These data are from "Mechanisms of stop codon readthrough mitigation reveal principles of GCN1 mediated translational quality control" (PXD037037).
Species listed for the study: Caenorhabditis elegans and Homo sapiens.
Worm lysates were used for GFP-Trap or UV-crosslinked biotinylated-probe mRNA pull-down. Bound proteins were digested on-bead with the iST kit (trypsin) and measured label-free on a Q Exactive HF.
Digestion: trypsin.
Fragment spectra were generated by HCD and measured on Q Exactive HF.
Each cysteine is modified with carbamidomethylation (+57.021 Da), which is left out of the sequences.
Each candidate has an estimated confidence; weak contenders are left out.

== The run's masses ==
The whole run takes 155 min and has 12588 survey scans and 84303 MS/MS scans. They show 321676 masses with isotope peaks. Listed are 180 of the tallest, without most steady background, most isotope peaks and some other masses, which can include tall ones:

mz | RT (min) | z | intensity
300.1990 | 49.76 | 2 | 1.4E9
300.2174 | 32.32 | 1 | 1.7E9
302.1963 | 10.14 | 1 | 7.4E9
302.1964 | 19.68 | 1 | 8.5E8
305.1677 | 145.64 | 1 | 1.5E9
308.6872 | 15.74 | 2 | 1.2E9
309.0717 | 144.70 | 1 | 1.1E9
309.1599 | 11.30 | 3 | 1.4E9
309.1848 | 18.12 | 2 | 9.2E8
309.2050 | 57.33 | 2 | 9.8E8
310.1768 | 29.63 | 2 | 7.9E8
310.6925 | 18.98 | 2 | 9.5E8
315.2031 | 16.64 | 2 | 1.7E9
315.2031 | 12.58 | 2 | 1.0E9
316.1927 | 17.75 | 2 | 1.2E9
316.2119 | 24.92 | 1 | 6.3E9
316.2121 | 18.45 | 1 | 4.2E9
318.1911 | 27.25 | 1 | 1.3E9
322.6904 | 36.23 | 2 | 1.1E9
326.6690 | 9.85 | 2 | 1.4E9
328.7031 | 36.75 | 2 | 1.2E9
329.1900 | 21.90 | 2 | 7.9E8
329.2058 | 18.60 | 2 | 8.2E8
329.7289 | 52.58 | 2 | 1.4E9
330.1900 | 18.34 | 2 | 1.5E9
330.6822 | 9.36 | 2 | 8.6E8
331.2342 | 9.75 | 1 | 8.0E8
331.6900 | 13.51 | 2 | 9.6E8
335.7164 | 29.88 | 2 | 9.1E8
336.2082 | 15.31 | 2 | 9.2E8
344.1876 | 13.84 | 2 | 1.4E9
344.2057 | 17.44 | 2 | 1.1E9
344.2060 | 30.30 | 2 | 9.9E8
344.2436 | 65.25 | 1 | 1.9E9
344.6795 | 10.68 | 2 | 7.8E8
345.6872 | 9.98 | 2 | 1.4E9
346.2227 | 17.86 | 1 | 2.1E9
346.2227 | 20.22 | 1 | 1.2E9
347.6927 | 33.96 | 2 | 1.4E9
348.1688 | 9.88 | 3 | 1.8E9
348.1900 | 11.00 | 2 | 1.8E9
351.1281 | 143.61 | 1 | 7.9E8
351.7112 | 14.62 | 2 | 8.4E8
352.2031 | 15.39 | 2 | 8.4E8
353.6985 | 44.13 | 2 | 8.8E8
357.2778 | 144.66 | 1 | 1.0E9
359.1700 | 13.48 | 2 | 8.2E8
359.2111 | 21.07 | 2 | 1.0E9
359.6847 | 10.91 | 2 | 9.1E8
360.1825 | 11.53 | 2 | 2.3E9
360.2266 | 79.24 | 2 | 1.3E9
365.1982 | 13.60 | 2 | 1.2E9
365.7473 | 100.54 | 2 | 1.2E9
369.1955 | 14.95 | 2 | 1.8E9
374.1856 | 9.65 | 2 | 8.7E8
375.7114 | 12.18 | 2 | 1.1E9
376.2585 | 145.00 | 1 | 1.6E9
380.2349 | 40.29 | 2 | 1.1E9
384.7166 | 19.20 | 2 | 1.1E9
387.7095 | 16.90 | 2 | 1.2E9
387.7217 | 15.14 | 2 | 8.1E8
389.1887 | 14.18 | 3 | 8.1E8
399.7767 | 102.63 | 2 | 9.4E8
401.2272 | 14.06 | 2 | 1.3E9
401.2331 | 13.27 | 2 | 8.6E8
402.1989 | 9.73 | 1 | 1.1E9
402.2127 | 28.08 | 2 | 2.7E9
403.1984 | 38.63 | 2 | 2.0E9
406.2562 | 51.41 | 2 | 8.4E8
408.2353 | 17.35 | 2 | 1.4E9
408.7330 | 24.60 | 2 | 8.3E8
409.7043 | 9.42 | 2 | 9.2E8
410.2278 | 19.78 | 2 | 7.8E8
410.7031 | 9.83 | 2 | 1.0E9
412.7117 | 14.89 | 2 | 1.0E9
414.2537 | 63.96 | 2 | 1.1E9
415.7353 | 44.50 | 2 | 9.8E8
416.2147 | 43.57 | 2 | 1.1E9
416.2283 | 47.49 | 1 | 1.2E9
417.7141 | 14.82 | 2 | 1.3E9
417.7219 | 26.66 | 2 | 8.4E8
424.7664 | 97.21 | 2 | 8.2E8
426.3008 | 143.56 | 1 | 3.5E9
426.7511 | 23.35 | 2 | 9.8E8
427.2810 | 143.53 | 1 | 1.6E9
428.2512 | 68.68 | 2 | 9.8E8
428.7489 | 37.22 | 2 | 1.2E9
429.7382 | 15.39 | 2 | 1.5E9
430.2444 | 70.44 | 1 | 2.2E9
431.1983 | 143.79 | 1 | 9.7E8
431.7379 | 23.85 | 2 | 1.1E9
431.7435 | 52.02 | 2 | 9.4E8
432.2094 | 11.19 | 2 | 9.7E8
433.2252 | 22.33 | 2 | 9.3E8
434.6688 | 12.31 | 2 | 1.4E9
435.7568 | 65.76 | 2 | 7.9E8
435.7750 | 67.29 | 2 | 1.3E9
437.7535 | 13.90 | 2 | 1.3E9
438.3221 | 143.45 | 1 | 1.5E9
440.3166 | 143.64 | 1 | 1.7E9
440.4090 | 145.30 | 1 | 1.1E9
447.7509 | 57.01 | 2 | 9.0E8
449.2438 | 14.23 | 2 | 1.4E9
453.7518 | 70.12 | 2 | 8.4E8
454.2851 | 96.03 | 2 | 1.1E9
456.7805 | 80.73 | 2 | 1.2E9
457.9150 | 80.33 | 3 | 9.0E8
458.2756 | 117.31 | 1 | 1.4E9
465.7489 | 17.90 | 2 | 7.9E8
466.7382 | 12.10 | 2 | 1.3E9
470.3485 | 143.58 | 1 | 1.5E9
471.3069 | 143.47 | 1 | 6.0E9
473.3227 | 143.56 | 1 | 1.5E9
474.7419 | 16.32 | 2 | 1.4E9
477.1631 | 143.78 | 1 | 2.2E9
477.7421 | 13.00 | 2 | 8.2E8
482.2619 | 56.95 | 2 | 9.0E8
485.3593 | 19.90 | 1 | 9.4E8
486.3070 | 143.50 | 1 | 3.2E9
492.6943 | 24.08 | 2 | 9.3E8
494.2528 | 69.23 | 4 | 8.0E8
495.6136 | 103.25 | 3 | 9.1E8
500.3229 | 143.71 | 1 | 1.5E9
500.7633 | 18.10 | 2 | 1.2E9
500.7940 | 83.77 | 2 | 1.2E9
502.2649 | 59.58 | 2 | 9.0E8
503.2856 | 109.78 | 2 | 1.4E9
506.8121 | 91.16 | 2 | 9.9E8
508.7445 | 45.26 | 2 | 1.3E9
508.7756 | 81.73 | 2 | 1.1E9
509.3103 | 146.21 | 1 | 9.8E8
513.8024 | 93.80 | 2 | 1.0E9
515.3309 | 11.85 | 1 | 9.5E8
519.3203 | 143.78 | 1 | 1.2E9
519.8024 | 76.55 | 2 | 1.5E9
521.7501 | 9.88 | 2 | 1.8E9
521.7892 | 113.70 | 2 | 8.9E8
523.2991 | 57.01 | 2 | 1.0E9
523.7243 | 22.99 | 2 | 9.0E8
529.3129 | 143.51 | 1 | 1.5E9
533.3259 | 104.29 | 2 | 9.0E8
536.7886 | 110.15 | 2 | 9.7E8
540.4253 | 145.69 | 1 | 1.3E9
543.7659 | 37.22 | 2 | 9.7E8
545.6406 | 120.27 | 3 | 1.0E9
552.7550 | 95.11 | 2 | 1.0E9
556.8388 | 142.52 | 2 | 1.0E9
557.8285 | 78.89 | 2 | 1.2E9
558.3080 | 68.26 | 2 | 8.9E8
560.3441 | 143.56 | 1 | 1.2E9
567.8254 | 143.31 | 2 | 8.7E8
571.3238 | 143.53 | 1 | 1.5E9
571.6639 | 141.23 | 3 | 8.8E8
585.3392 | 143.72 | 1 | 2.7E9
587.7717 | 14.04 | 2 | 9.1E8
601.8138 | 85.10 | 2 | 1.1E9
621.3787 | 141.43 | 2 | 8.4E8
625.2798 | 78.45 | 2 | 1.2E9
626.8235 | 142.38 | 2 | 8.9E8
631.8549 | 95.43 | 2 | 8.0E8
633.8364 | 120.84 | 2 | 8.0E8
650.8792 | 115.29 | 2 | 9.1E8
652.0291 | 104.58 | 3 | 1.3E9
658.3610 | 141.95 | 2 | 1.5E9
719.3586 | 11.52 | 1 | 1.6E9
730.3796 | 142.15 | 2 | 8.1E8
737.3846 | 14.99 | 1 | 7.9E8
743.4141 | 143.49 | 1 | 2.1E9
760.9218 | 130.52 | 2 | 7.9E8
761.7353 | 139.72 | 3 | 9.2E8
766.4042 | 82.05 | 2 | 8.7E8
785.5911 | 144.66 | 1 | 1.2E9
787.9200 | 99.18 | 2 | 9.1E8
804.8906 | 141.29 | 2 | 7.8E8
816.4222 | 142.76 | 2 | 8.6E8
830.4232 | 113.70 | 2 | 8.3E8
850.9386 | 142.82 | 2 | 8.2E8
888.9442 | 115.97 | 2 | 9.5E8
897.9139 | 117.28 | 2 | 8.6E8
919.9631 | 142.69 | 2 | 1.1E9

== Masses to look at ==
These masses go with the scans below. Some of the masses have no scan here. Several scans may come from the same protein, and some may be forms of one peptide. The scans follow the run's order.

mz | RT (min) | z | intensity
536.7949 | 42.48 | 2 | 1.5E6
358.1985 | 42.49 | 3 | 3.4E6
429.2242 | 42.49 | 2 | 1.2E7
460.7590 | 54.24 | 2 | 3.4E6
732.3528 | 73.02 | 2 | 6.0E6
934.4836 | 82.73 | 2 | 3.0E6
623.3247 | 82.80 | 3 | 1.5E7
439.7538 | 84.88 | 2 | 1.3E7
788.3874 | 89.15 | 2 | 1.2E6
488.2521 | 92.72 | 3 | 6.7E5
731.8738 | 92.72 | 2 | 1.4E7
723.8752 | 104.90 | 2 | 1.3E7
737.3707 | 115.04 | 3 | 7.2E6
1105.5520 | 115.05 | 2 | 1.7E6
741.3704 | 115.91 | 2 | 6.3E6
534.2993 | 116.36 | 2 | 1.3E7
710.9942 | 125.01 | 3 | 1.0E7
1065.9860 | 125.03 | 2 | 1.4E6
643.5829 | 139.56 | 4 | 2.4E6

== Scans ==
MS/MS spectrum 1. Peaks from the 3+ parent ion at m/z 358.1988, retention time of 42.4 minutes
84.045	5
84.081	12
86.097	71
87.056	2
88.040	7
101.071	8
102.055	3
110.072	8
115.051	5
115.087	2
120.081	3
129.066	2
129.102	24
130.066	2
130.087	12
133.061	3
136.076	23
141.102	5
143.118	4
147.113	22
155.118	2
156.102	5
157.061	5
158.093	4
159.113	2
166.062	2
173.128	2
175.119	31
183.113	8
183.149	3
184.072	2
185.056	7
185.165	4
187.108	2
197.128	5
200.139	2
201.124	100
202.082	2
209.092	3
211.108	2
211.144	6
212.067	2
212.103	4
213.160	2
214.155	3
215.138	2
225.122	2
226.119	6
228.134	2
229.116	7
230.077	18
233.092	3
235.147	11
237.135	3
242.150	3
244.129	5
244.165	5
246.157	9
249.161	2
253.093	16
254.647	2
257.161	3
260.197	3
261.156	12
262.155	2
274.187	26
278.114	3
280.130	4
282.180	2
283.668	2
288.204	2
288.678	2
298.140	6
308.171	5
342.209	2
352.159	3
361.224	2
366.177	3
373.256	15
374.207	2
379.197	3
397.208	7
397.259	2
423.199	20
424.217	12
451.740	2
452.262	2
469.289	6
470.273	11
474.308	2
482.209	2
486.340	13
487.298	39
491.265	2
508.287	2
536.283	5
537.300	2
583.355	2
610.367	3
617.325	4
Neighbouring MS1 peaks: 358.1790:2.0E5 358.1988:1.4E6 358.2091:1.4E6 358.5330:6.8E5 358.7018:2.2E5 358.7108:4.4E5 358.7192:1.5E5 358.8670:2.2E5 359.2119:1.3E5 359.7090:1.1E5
Assignments: y1 +K 147.113, y2 +N 261.156, y3 +Y 424.217, y4 +L 537.300, y7^2 +HDI 451.740, b3 +AVH 308.171, b4 +D 423.199, b4^2 212.103, b5 +I 536.283, y1-H2O 129.102, y1-NH3 130.087, y2-NH3 244.129, y6-H2O^2 374.207, a2 143.118, a5 508.287, internal VHD 352.159, internal HDI 366.177, K-NH3 immonium 84.081, L/I immonium 86.097, N immonium 87.056, D immonium 88.040, H immonium 110.072, Y immonium 136.076
Assignment: AVHDILYNK
P(correct): 0.99

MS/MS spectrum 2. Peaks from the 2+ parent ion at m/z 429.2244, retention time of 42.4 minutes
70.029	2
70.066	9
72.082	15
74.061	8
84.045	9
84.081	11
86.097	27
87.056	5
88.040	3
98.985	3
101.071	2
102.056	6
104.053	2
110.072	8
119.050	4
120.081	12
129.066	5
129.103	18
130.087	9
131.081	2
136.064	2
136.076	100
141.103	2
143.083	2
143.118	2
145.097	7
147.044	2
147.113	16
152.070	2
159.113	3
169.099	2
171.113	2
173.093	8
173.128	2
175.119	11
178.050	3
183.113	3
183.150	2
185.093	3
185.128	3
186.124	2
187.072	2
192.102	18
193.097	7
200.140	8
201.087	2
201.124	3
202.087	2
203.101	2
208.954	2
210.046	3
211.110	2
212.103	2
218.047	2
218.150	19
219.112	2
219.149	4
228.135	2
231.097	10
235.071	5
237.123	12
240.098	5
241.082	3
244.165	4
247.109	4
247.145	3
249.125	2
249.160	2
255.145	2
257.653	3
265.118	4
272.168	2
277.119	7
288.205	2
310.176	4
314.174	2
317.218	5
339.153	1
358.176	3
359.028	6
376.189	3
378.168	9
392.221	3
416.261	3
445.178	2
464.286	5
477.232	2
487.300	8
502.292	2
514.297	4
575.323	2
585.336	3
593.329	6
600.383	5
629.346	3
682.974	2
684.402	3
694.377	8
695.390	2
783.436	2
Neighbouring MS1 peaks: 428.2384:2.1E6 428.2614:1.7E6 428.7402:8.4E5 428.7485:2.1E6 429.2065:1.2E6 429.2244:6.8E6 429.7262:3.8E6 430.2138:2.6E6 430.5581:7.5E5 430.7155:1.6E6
Assignments: y1 +K 147.113, y2 +A 218.150, y3 +V 317.218, y4 +F 464.286, y5 +E 593.329, y6 +T 694.377, b2 +YT 265.118, y1-H2O 129.103, y1-NH3 130.087, y2-H2O 200.140, y2-NH3 201.124, y5-H2O 575.323, b2-H2O 247.109, a2 237.123, internal EFV-H2O 358.176, internal EFV 376.189, internal TEF 378.168, internal TEFV 477.232, V immonium 72.082, T immonium 74.061, E-H2O immonium 84.045, K-NH3 immonium 84.081, E immonium 102.056, F immonium 120.081, Y immonium 136.076
Assignment: YTEFVAK
P(correct): 0.99

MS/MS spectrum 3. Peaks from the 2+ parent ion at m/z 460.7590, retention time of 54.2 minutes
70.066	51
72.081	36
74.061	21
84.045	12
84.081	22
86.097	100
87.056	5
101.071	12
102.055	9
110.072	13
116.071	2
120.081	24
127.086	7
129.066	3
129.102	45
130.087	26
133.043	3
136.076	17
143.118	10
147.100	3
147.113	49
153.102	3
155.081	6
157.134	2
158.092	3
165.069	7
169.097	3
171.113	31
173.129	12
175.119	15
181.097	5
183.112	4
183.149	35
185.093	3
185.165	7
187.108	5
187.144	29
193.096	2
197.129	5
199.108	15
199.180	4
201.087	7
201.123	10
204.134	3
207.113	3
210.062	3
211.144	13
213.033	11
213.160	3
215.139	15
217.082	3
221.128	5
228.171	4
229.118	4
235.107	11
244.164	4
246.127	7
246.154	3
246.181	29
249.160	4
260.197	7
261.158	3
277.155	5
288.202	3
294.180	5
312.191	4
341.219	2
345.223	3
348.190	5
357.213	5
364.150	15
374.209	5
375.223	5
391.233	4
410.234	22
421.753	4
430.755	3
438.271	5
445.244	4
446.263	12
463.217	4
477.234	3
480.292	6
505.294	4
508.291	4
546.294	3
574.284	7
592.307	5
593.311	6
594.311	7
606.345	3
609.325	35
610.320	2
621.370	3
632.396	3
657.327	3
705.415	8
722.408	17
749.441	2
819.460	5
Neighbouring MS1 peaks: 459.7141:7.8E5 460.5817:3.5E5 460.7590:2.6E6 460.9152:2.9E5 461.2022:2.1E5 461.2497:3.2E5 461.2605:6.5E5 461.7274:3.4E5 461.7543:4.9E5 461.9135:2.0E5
Assignments: y1 +K 147.113, y2 +V 246.181, y3 +E 375.223, y4 +A 446.263, y5 +Y 609.325, y6 +I 722.408, y7 +P 819.460, y7^2 410.234, b2 +TP 199.108, b3 +I 312.191, b5 +YA 546.294, y1-H2O 129.102, y1-NH3 130.087, y2-H2O 228.171, y3-H2O 357.213, b2-H2O 181.097, b3-H2O 294.180, b6-H2O 657.327, a1 74.061, a2 171.113, internal PI-CO 183.149, internal AE 201.087, internal EV-CO 201.123, internal YA-CO 207.113, internal PI 211.144, internal EV 229.118, internal YA 235.107, internal IY-CO 249.160, internal IY 277.155, internal IYA 348.190, internal YAE 364.150, internal PIY 374.209, internal PIYA 445.244, internal YAEV 463.217, internal IYAE 477.234, internal PIYAE 574.284, P immonium 70.066, V immonium 72.081, E-H2O immonium 84.045, K-NH3 immonium 84.081, L/I immonium 86.097, E immonium 102.055, Y immonium 136.076
Assignment: TPIYAEVK
P(correct): 0.99

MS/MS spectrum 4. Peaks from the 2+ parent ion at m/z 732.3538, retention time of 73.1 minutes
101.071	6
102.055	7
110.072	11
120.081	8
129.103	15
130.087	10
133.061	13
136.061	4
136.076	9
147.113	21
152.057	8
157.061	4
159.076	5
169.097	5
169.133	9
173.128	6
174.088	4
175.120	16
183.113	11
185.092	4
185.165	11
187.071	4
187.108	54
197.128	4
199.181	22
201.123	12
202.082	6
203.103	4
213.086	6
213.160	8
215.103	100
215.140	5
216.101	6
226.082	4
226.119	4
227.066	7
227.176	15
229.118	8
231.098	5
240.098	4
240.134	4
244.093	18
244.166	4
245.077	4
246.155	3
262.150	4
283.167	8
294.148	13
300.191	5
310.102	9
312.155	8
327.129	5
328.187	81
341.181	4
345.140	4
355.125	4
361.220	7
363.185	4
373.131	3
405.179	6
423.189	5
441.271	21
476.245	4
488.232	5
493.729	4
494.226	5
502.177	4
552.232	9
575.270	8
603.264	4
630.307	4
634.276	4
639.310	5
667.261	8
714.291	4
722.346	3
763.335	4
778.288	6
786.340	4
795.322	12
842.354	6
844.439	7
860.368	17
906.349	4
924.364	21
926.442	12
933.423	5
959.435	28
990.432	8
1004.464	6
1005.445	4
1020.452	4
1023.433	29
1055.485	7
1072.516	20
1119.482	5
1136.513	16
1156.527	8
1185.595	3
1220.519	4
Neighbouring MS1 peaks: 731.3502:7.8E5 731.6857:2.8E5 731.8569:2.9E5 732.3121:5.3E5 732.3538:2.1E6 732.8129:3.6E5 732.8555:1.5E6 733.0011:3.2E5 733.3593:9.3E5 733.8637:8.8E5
Assignments: y1 +K 147.113, y2 +M[Oxidation] 294.148, y3 +E 423.189, y4 +E 552.232, y5 +D 667.261, y6 +Q 795.322, y7 +E 924.364, y8 +V 1023.433, y9 +I 1136.513, b2 +DV 215.103, b3 +I 328.187, b4 +I 441.271, y1-H2O 129.103, y1-NH3 130.087, y3-H2O 405.179, y4-CH4SO 488.232, y5-CH4SO 603.264, y6-NH3 778.288, y7-CH4SO 860.368, y7-H2O 906.349, y8-CH4SO 959.435, y9-CH4SO 1072.516, y9-NH3 1119.482, y10-CH4SO 1185.595, a2 187.108, a3 300.191, internal VI-CO 185.165, internal II-CO 199.181, internal VE-CO 201.123, internal VI 213.160, internal DE-H2O 227.066, internal II 227.176, internal VE 229.118, internal QD 244.093, internal DE 245.077, internal EQDE 502.177, Q immonium 101.071, E immonium 102.055
Assignment: DVIIVEQDEEM[Oxidation]K
P(correct): 0.99

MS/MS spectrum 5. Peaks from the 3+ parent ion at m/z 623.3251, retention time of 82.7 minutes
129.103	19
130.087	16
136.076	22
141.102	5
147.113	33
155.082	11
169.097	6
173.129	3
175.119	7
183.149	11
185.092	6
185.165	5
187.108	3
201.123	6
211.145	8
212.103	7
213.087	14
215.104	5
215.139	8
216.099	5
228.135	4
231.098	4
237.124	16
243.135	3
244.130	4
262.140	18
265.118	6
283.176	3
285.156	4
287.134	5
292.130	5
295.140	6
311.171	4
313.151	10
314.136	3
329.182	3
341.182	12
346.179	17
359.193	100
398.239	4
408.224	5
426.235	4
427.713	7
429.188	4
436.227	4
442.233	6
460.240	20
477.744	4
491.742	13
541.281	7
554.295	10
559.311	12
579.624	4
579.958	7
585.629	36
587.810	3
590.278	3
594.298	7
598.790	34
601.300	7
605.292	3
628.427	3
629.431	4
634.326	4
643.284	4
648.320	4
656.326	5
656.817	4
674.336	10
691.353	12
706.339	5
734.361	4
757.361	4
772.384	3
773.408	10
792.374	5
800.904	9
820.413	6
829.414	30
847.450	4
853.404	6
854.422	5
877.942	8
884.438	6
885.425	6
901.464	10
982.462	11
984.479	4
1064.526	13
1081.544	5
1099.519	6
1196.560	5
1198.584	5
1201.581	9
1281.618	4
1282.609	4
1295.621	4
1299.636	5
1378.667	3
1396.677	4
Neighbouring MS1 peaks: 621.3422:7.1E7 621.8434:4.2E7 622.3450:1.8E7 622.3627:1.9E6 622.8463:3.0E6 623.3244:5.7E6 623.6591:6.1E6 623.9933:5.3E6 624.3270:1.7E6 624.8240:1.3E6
Assignments: y1 +K 147.113, y2 +D 262.140, y3 +P 359.193, y4 +T 460.240, y5 +V 559.311, y6 +D 674.336, y7 +V 773.408, y8 +Q 901.464, y9 +Y 1064.526, y10 +H 1201.581, y10^2 601.300, y13^2 +TIQ 772.384, y14^2 +G 800.904, y15^2 +G 829.414, y16^2 +P 877.942, y16^3 585.629, b2 +IP 211.145, b5 +GGT 426.235, y1-H2O 129.103, y1-NH3 130.087, y2-H2O 244.130, y3-H2O 341.182, y4-H2O 442.233, y6-H2O 656.326, y8-NH3 884.438, y11-NH3^2 656.817, y15-H2O^2 820.413, b5-H2O 408.224, a2 183.149, a5 398.239, internal PG 155.082, internal VT-CO 173.129, internal PD-CO 185.092, internal VD-CO 187.108, internal VT 201.123, internal PGG 212.103, internal PD 213.087, internal VD 215.104, internal TI 215.139, internal GGT 216.099, internal QV 228.135, internal YQ 292.130, internal PGGT 313.151, internal TPD 314.136, internal GGTI 329.182, internal QHY 429.188, internal PGGTIQ 554.295, Y immonium 136.076
Assignment: IPGGTIQHYQVDVTPDK
P(correct): 0.99

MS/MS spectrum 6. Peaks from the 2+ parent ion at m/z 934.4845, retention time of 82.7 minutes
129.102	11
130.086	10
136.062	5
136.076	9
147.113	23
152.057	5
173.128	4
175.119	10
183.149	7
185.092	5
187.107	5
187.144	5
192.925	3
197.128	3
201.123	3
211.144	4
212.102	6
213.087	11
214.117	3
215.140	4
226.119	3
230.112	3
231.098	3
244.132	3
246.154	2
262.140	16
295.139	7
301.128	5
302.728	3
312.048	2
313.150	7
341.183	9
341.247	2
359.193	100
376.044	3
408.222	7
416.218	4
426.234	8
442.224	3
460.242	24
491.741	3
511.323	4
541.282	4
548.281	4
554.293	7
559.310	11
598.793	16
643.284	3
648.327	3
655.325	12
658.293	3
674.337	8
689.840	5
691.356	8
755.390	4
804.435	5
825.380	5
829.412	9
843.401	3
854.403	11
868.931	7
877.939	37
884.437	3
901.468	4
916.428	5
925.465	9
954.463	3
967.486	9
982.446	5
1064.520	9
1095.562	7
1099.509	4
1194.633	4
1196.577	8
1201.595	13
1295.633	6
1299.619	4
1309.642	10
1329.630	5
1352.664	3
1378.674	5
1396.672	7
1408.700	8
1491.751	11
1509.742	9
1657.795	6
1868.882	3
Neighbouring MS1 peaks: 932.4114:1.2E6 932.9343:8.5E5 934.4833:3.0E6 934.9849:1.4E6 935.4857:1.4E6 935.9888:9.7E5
Same neutral mass as scan 5, at another charge and at about the same time. Recurring here: scan 5's y4, y5, y6, y8, y9, y10, y15^2 and y16^2.
Assignments: y1 +K 147.113, y2 +D 262.140, y3 +P 359.193, y4 +T 460.242, y5 +V 559.310, y6 +D 674.337, y8 +QV 901.468, y9 +Y 1064.520, y10 +H 1201.595, y11 +Q 1329.630, y15 1657.795, y15^2 829.412, y16^2 +P 877.939, b2 +IP 211.144, b5 +GGT 426.234, b8 +IQH 804.435, b9 +Y 967.486, b10 +Q 1095.562, b10^2 548.281, b11 +V 1194.633, b12 +D 1309.642, b12^2 655.325, b13 +V 1408.700, b14 +T 1509.742, b14^2 755.390, y1-H2O 129.102, y1-NH3 130.086, y2-H2O 244.132, y3-H2O 341.183, y4-H2O 442.224, y8-NH3 884.437, y16-H2O^2 868.931, b5-H2O 408.222, b14-H2O 1491.751, a2 183.149, p-H2O^2 925.465, internal VT-CO 173.128, internal PD-CO 185.092, internal TI-CO 187.144, internal TI-H2O 197.128, internal VT 201.123, internal PGG 212.102, internal PD 213.087, internal TI 215.140, internal HY 301.128, internal PGGT 313.150, internal PGGTIQ 554.293, Y immonium 136.076
Assignment: IPGGTIQHYQVDVTPDK
P(correct): 0.99

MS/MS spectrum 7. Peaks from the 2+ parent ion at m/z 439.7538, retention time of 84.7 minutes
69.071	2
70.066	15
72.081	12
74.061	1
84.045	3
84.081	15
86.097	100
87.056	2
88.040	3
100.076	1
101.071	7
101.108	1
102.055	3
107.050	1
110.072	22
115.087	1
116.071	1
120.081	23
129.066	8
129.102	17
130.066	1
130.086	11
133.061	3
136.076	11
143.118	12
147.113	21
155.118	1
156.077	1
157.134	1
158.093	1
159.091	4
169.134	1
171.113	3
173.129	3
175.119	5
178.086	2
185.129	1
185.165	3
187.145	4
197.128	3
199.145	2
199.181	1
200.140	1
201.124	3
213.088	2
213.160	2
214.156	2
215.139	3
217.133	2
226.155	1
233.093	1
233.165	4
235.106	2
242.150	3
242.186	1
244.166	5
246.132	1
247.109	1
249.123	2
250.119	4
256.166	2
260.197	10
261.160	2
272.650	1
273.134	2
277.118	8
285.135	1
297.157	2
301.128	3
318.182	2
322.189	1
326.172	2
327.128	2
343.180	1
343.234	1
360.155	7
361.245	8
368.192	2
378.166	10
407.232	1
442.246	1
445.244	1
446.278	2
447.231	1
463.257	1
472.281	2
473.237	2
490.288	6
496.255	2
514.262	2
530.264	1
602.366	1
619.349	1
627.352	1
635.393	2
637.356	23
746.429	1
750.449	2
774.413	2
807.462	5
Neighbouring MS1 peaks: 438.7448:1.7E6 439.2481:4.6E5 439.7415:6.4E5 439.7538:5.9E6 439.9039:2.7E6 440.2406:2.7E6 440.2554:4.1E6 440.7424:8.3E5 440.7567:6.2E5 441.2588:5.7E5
Assignments: y1 +K 147.113, y2 +I 260.197, y3 +T 361.245, y4 +E 490.288, y5 +F 637.356, y7 +GI 807.462, b2 +AG 129.066, b3 +I 242.150, y1-H2O 129.102, y1-NH3 130.086, y2-H2O 242.186, y3-H2O 343.234, y4-H2O 472.281, y5-H2O 619.349, a2 101.071, a3 214.156, internal GI-CO 143.118, internal GI 171.113, internal TI-CO 187.145, internal TI-H2O 197.128, internal TI 215.139, internal IF-CO 233.165, internal FE-CO 249.123, internal IF 261.160, internal FE 277.118, internal GIF 318.182, internal FET-H2O 360.155, internal FET 378.166, T immonium 74.061, E-H2O immonium 84.045, K-NH3 immonium 84.081, L/I immonium 86.097, K immonium 101.108, E immonium 102.055, F immonium 120.081
Assignment: AGIFETIK
P(correct): 0.99

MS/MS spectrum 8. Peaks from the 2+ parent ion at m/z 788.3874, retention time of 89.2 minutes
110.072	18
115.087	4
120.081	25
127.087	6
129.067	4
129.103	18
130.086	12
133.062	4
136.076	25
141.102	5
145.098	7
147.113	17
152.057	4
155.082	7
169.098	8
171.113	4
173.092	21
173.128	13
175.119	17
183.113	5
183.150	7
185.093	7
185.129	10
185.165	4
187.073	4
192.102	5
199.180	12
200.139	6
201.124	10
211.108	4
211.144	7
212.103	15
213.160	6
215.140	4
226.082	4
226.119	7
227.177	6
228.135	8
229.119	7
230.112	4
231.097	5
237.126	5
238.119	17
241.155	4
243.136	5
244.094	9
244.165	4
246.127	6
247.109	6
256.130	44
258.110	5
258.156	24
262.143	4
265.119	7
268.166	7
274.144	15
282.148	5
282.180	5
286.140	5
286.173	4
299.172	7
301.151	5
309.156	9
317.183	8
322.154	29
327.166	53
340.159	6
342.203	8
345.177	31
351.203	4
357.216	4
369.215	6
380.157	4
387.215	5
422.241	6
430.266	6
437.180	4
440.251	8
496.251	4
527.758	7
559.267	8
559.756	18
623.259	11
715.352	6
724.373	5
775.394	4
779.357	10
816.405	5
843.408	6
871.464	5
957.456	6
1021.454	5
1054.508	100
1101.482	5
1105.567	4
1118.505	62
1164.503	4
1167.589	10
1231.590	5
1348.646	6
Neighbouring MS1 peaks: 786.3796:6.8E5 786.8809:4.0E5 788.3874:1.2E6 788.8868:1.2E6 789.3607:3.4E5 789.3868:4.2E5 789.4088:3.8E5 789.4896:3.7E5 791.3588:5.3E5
Assignments: y1 +R 175.119, y2 +M[Oxidation] 322.154, y3 +D 437.180, y4 +W 623.259, y6 +GV 779.357, y8 +NQ 1021.454, y9 +P 1118.505, y9^2 559.756, y10 +L 1231.590, b2 +AT 173.092, b4 +TA 345.177, y2-CH4SO 258.156, y4-CH4SO 559.267, y6-CH4SO 715.352, y7-CH4SO 843.408, y8-CH4SO 957.456, y9-CH4SO 1054.508, y9-NH3 1101.482, y9-CH4SO^2 527.758, y10-CH4SO 1167.589, b2-H2O 155.082, b3-H2O 256.130, b4-H2O 327.166, b5-H2O 440.251, a2 145.098, a4 317.183, internal ALP 282.180, internal PNQ 340.159, internal PNQGV 496.251
Assignment: ATTALPNQGVWDM[Oxidation]R
P(correct): 0.99

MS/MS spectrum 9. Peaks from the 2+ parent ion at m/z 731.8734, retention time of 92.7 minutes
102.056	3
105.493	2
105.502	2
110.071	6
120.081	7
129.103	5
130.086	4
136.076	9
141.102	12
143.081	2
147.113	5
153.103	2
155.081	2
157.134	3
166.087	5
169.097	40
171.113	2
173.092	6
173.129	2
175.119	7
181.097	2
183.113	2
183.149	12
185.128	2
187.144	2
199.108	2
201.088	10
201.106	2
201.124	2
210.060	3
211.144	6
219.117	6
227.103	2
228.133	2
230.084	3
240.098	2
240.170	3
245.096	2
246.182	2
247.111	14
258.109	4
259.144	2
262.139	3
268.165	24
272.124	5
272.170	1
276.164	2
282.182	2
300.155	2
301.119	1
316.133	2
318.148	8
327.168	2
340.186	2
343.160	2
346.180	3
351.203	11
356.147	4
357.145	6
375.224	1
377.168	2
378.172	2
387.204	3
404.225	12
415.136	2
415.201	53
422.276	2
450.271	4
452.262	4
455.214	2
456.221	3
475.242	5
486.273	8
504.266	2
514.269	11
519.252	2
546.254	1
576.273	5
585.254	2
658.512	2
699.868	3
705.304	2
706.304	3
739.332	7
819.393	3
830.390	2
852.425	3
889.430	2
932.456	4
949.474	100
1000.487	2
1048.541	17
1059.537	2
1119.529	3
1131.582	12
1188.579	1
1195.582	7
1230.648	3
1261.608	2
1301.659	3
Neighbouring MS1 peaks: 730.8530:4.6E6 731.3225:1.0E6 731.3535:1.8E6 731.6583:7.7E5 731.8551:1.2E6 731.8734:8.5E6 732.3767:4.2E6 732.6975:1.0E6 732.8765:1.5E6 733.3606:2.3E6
Assignments: y1 +R 175.119, y2 +T 276.164, y3 +Q 404.225, y4 +D 519.252, y5 +G 576.273, y6 +Y 739.332, y7 +I 852.425, y8 +P 949.474, y8^2 475.242, y9 +V 1048.541, y10 +M[Oxidation] 1195.582, b2 +PA 169.097, b3 +V 268.165, b4 +M[Oxidation] 415.201, b5 +V 514.269, y8-NH3 932.456, y10-CH4SO 1131.582, y11-CH4SO 1230.648, b4-CH4SO 351.203, b5-CH4SO 450.271, a2 141.102, a3 240.170, a4 387.204, a5 486.273, p-CH4SO^2 699.868, internal AV 171.113, internal PI-CO 183.149, internal PI 211.144, internal VM[Oxidation]-CO 219.117, internal VM[Oxidation] 247.111, internal AVM[Oxidation] 318.148, internal VM[Oxidation]V 346.180, internal PIYGD 546.254, Y immonium 136.076
Assignment: PAVM[Oxidation]VPIYGDQTR
P(correct): 0.99

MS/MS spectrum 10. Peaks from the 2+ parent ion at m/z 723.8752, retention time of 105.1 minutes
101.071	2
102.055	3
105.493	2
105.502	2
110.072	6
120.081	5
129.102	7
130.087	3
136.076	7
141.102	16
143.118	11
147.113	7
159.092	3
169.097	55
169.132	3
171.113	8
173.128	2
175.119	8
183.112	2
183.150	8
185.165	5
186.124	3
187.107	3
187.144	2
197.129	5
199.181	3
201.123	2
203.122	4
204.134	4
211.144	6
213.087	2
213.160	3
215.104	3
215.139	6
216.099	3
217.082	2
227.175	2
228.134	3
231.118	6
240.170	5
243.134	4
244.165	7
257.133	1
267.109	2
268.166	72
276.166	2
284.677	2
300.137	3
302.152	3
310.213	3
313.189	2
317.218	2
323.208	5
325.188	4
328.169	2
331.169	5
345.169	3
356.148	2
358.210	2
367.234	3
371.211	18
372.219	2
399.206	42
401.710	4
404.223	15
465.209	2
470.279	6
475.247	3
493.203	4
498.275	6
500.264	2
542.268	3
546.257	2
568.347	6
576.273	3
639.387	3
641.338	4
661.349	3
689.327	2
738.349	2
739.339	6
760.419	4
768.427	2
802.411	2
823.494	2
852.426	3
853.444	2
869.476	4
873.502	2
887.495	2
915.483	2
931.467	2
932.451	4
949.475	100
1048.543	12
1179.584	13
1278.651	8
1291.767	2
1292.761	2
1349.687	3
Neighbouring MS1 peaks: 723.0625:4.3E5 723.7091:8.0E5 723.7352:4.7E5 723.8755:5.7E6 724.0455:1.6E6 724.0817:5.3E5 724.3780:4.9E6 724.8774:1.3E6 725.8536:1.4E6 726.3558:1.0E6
Compared with scan 9, this peptide measures about 16.00 Da lighter. Recurring here: that scan's y1, y2, y3, y5, y6, y7, y8 and y9. Shifted by that mass: scan 9's b4 to 399.206, b5 to 498.275, y10 to 1179.584.
Assignments: y1 +R 175.119, y2 +T 276.166, y3 +Q 404.223, y5 +GD 576.273, y6 +Y 739.339, y7 +I 852.426, y8 +P 949.475, y9 +V 1048.543, y10 +M 1179.584, y11 +V 1278.651, y12 +A 1349.687, b2 +PA 169.097, b3 +V 268.166, b4 +M 399.206, b5 +V 498.275, y8-H2O 931.467, y8-NH3 932.451, a2 141.102, a3 240.170, a4 371.211, a5 470.279, internal AV-CO 143.118, internal VP-CO 169.132, internal AV 171.113, internal PI-CO 183.150, internal VP 197.129, internal VM-CO 203.122, internal PI 211.144, internal VM 231.118, internal AVM 302.152, internal VPI 310.213, internal MVP 328.169, internal PIYGD 546.257, Q immonium 101.071, Y immonium 136.076
Assignment: PAVMVPIYGDQTR
P(correct): 0.99

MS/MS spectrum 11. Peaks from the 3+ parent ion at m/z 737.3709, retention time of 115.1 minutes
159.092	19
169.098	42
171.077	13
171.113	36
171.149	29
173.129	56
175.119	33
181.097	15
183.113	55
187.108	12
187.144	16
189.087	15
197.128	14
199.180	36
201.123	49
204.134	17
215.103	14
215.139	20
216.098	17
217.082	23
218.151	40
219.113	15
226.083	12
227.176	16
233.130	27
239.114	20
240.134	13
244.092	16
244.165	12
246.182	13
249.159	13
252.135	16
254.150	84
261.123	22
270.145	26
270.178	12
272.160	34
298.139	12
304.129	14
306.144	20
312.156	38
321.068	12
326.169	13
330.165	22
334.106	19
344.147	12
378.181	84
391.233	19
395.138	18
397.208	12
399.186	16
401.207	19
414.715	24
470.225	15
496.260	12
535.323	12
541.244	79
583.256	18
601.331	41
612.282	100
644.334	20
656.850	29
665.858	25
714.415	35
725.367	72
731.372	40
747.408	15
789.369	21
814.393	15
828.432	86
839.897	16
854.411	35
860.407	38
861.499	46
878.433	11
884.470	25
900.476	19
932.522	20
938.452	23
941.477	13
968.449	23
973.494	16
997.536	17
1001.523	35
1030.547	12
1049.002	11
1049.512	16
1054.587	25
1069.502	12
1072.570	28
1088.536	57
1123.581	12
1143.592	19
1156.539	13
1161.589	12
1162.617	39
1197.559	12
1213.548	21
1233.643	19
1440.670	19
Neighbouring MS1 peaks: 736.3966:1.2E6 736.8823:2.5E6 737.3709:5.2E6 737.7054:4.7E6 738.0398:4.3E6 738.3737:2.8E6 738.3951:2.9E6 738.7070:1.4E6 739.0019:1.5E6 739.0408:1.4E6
Assignments: y2 +AK 218.151, y3 +C 378.181, y4 +Y 541.244, y5 +A 612.282, y6 +L 725.367, y7 +E 854.411, y8 +N 968.449, y9 +T 1069.502, y10 +S 1156.539, y11 +G 1213.548, y14 +GGL 1440.670, y15^2 +H 789.369, y16^2 +T 839.897, y20^2 1049.002, b2 +LS 201.123, b3 +A 272.160, b9 884.470, b10 +L 997.536, b11 +G 1054.587, b2-H2O 183.113, b3-H2O 254.150, b12-H2O 1123.581, a2 173.129, a3 244.165, p-H2O^3 731.372, internal SAF 306.144, internal AYC 395.138, y20^2 M+1 1049.512
Assignment: LSAFLTHGGLGSTNELAYCAK
P(correct): 0.99

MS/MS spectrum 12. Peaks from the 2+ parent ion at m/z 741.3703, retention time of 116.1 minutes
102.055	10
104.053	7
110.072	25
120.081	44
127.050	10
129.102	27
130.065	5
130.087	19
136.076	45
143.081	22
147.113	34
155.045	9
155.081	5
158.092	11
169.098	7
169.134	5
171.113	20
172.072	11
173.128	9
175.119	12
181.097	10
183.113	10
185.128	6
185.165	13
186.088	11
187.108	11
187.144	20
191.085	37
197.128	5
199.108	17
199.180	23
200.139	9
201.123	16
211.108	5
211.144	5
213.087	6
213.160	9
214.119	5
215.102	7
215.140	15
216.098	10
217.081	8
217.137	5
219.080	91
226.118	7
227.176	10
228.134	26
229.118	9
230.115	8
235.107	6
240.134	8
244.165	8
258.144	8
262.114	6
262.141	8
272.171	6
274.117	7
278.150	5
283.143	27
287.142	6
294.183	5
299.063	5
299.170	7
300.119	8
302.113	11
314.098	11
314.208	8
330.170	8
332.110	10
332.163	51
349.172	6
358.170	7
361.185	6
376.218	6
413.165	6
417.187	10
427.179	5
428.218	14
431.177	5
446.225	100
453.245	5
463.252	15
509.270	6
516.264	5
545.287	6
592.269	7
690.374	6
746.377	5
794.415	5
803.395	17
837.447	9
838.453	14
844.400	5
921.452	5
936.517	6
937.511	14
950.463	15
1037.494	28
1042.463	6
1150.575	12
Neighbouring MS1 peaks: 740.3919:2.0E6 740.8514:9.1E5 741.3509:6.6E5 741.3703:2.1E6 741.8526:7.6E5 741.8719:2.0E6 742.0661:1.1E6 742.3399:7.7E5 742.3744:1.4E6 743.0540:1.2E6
Assignments: y1 +K 147.113, y2 +D 262.141, y3 +S 349.172, y4 +P 446.225, y5 +V 545.287, y7 +SN 746.377, y8 +G 803.395, y9 +F 950.463, y10 +S 1037.494, y11 +I 1150.575, b2 +SM 219.080, b3 +L 332.163, y1-H2O 129.102, y1-NH3 130.087, y4-H2O 428.218, a2 191.085, internal PSD 300.119, internal LIS 314.208, internal GSNV 358.170, M immonium 104.053, F immonium 120.081
Assignment: SMLISFGSNVPSDK
P(correct): 0.99

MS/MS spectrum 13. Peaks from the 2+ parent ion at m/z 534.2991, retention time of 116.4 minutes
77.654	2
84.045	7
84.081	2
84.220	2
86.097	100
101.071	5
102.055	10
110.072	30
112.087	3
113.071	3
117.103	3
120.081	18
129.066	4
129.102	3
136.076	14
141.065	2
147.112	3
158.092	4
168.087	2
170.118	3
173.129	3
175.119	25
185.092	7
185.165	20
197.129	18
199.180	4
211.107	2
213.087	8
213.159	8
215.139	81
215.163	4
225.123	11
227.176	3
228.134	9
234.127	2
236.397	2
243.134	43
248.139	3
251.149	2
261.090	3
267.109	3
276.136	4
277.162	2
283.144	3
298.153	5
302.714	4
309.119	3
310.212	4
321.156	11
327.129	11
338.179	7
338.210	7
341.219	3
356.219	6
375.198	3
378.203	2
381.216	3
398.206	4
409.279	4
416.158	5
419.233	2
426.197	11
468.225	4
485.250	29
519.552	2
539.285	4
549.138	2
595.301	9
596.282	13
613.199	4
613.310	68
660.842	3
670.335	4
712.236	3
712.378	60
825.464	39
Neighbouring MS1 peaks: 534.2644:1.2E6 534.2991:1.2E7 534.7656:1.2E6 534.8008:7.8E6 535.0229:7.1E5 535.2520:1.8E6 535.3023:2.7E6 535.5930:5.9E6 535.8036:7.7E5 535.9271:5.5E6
Assignments: y1 +R 175.119, y2 +Y 338.179, y3 +F 485.250, y4 +Q 613.310, y5 +V 712.378, y6 +L 825.464, b2 +EL 243.134, b3 +L 356.219, y1-NH3 158.092, y2-NH3 321.156, y3-NH3 468.225, y4-H2O 595.301, y4-NH3 596.282, b2-H2O 225.123, b3-H2O 338.210, a1 102.055, a2 215.139, internal LV-CO 185.165, internal LL-CO 199.180, internal LV 213.159, internal LL 227.176, internal VQ 228.134, internal QF-CO 248.139, internal QF 276.136, internal LVQ 341.219, E-H2O immonium 84.045, L/I immonium 86.097, Q immonium 101.071, R-NH3 immonium 112.087, F immonium 120.081, Y immonium 136.076
Assignment: ELLVQFYR
P(correct): 0.99

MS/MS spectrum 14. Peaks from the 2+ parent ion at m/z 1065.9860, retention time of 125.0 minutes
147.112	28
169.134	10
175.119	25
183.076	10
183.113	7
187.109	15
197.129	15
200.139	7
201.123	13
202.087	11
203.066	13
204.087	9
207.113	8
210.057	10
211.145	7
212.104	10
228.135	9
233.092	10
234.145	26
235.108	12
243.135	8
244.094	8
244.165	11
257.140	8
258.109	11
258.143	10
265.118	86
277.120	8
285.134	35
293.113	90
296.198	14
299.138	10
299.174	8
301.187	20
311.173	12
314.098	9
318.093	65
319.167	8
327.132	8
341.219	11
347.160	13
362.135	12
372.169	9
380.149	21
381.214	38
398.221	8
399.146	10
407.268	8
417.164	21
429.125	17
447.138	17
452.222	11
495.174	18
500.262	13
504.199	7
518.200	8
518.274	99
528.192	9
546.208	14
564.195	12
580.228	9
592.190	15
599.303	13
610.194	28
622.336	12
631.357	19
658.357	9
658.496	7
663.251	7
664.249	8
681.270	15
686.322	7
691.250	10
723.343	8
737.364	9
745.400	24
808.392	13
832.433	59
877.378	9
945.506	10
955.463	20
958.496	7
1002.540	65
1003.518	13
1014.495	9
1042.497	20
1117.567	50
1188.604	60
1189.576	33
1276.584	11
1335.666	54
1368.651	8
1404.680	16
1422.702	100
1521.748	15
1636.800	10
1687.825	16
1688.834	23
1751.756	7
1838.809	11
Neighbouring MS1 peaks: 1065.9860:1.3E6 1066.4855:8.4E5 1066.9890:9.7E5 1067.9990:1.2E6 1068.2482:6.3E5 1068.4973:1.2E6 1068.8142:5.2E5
Assignments: y1 +K 147.112, y2 +S 234.145, y3 +F 381.214, y4 +H 518.274, y5 +I 631.357, y6 +N 745.400, y7 +S 832.433, y8 +I 945.506, y9 +G 1002.540, y10 +D 1117.567, y11 +A 1188.604, y12 +F 1335.666, y13 +S 1422.702, y15 +DV 1636.800, b2 +YE 293.113, b3 +S 380.149, b4 +D 495.174, b5 +D 610.194, y4-H2O 500.262, y13-H2O 1404.680, b3-H2O 362.135, b5-H2O 592.190, b6-H2O 691.250, a2 265.118, internal IS-H2O 183.113, internal VS 187.109, internal NI-CO 200.139, internal IS 201.123, internal SD 203.066, internal SF-CO 207.113, internal NI 228.135, internal SF 235.108, internal ADG 244.094, internal HF-CO 257.140, internal GIS 258.143, internal HF 285.134, internal SDD 318.093, internal HFS 372.169, internal IHF 398.221, internal SDDV 417.164, internal ESDD 447.138
Assignment: YESDDVSFADGISNIHFSK
P(correct): 0.99

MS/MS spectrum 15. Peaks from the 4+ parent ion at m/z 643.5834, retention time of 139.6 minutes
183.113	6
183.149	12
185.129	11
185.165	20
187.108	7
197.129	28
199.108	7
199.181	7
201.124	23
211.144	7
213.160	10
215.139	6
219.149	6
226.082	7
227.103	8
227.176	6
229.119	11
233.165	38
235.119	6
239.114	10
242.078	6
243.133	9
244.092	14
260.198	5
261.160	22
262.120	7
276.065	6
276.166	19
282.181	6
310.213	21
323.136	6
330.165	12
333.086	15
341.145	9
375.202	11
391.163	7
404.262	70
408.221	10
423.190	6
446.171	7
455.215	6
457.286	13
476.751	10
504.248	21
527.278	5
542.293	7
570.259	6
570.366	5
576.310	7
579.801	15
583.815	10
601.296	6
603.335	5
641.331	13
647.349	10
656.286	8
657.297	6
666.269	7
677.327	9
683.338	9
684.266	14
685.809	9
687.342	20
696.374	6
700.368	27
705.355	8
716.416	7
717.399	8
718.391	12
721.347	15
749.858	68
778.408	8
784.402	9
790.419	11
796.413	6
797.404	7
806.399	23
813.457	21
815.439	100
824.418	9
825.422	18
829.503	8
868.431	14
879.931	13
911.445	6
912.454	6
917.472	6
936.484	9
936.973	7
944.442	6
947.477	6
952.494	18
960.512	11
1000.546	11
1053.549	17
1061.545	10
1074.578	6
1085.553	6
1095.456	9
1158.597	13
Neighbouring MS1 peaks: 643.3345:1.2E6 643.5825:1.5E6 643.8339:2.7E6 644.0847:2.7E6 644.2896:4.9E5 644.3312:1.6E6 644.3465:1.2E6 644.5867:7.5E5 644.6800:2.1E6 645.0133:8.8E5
Assignments: y3 +TRK 404.262, y5 +GD 576.310, y6 +A 647.349, y7 +A 718.391, y8 +P 815.439, y8^2 408.221, y9 +H 952.494, y9^2 476.751, y10 +T 1053.549, y10^2 527.278, y11^2 +I 583.815, y12^2 +D 641.331, y13^2 +C 721.347, y14^2 +G 749.858, y15^2 +L 806.399, y16^2 +F 879.931, y17^2 +I 936.484, b2 +IF 261.160, b3 +N 375.202, b4 +E 504.248, b5 +P 601.296, b6 +V 700.368, b7 +I 813.457, b8 +F 960.512, y15-H2O^2 797.404, b6-NH3 683.338, b7-NH3 796.413, a2 233.165, internal VI-CO 185.165, internal PV 197.129, internal EP-CO 199.108, internal DI-CO 201.124, internal VI 213.160, internal IT 215.139, internal NE-H2O 226.082, internal EP 227.103, internal DI 229.119, internal HP 235.119, internal TH 239.114, internal NE 244.092, internal FN 262.120, internal CD 276.065, internal PVI 310.213, internal NEP-H2O 323.136, internal DIT 330.165, internal GCD 333.086, internal NEP 341.145, internal FNE 391.163, internal LGCD 446.171, internal PVIFL 570.366
Assignment: IFNEPVIFLGCDITHPAAGDTRK
P(correct): 0.99

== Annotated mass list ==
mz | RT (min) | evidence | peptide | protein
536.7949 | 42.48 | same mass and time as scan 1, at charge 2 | AVHDILYNK | ugt-26
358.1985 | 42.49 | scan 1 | AVHDILYNK | ugt-26
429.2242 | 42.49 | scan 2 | YTEFVAK | ugt-26
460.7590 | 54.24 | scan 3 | TPIYAEVK | alg-2
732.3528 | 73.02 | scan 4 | DVIIVEQDEEM[Oxidation]K | ugt-26
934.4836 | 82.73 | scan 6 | IPGGTIQHYQVDVTPDK | a variant or close relative of alg-2
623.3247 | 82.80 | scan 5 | IPGGTIQHYQVDVTPDK | a variant or close relative of alg-2
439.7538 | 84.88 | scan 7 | AGIFETIK | ugt-26
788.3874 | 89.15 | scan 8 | ATTALPNQGVWDM[Oxidation]R | alg-2
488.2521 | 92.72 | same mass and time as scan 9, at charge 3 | PAVM[Oxidation]VPIYGDQTR | ugt-26
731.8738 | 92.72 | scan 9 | PAVM[Oxidation]VPIYGDQTR | ugt-26
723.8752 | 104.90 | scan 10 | PAVMVPIYGDQTR | ugt-26
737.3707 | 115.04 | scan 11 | LSAFLTHGGLGSTNELAYCAK | ugt-26
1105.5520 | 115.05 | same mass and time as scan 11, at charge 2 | LSAFLTHGGLGSTNELAYCAK | ugt-26
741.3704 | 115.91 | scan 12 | SMLISFGSNVPSDK | ugt-26
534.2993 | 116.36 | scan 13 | ELLVQFYR | alg-2
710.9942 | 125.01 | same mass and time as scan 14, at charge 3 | YESDDVSFADGISNIHFSK | ugt-26
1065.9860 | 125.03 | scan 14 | YESDDVSFADGISNIHFSK | ugt-26
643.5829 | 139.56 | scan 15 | IFNEPVIFLGCDITHPAAGDTRK | alg-2

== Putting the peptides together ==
- Scans 1, 2, 4, 7, 9, 10, 11, 12 and 14: 8 peptides of UDP-glucuronosyltransferase (ugt-26, H2KYQ0). These scans cover residues 75-86, 303-316, 323-330, 341-359, 372-405, 433-441 and 468-474 of its 529 residues.
- Scans 3, 5, 6, 8, 13 and 15: 5 peptides of Protein argonaute-1 (alg-2, O16720) or of its close relatives.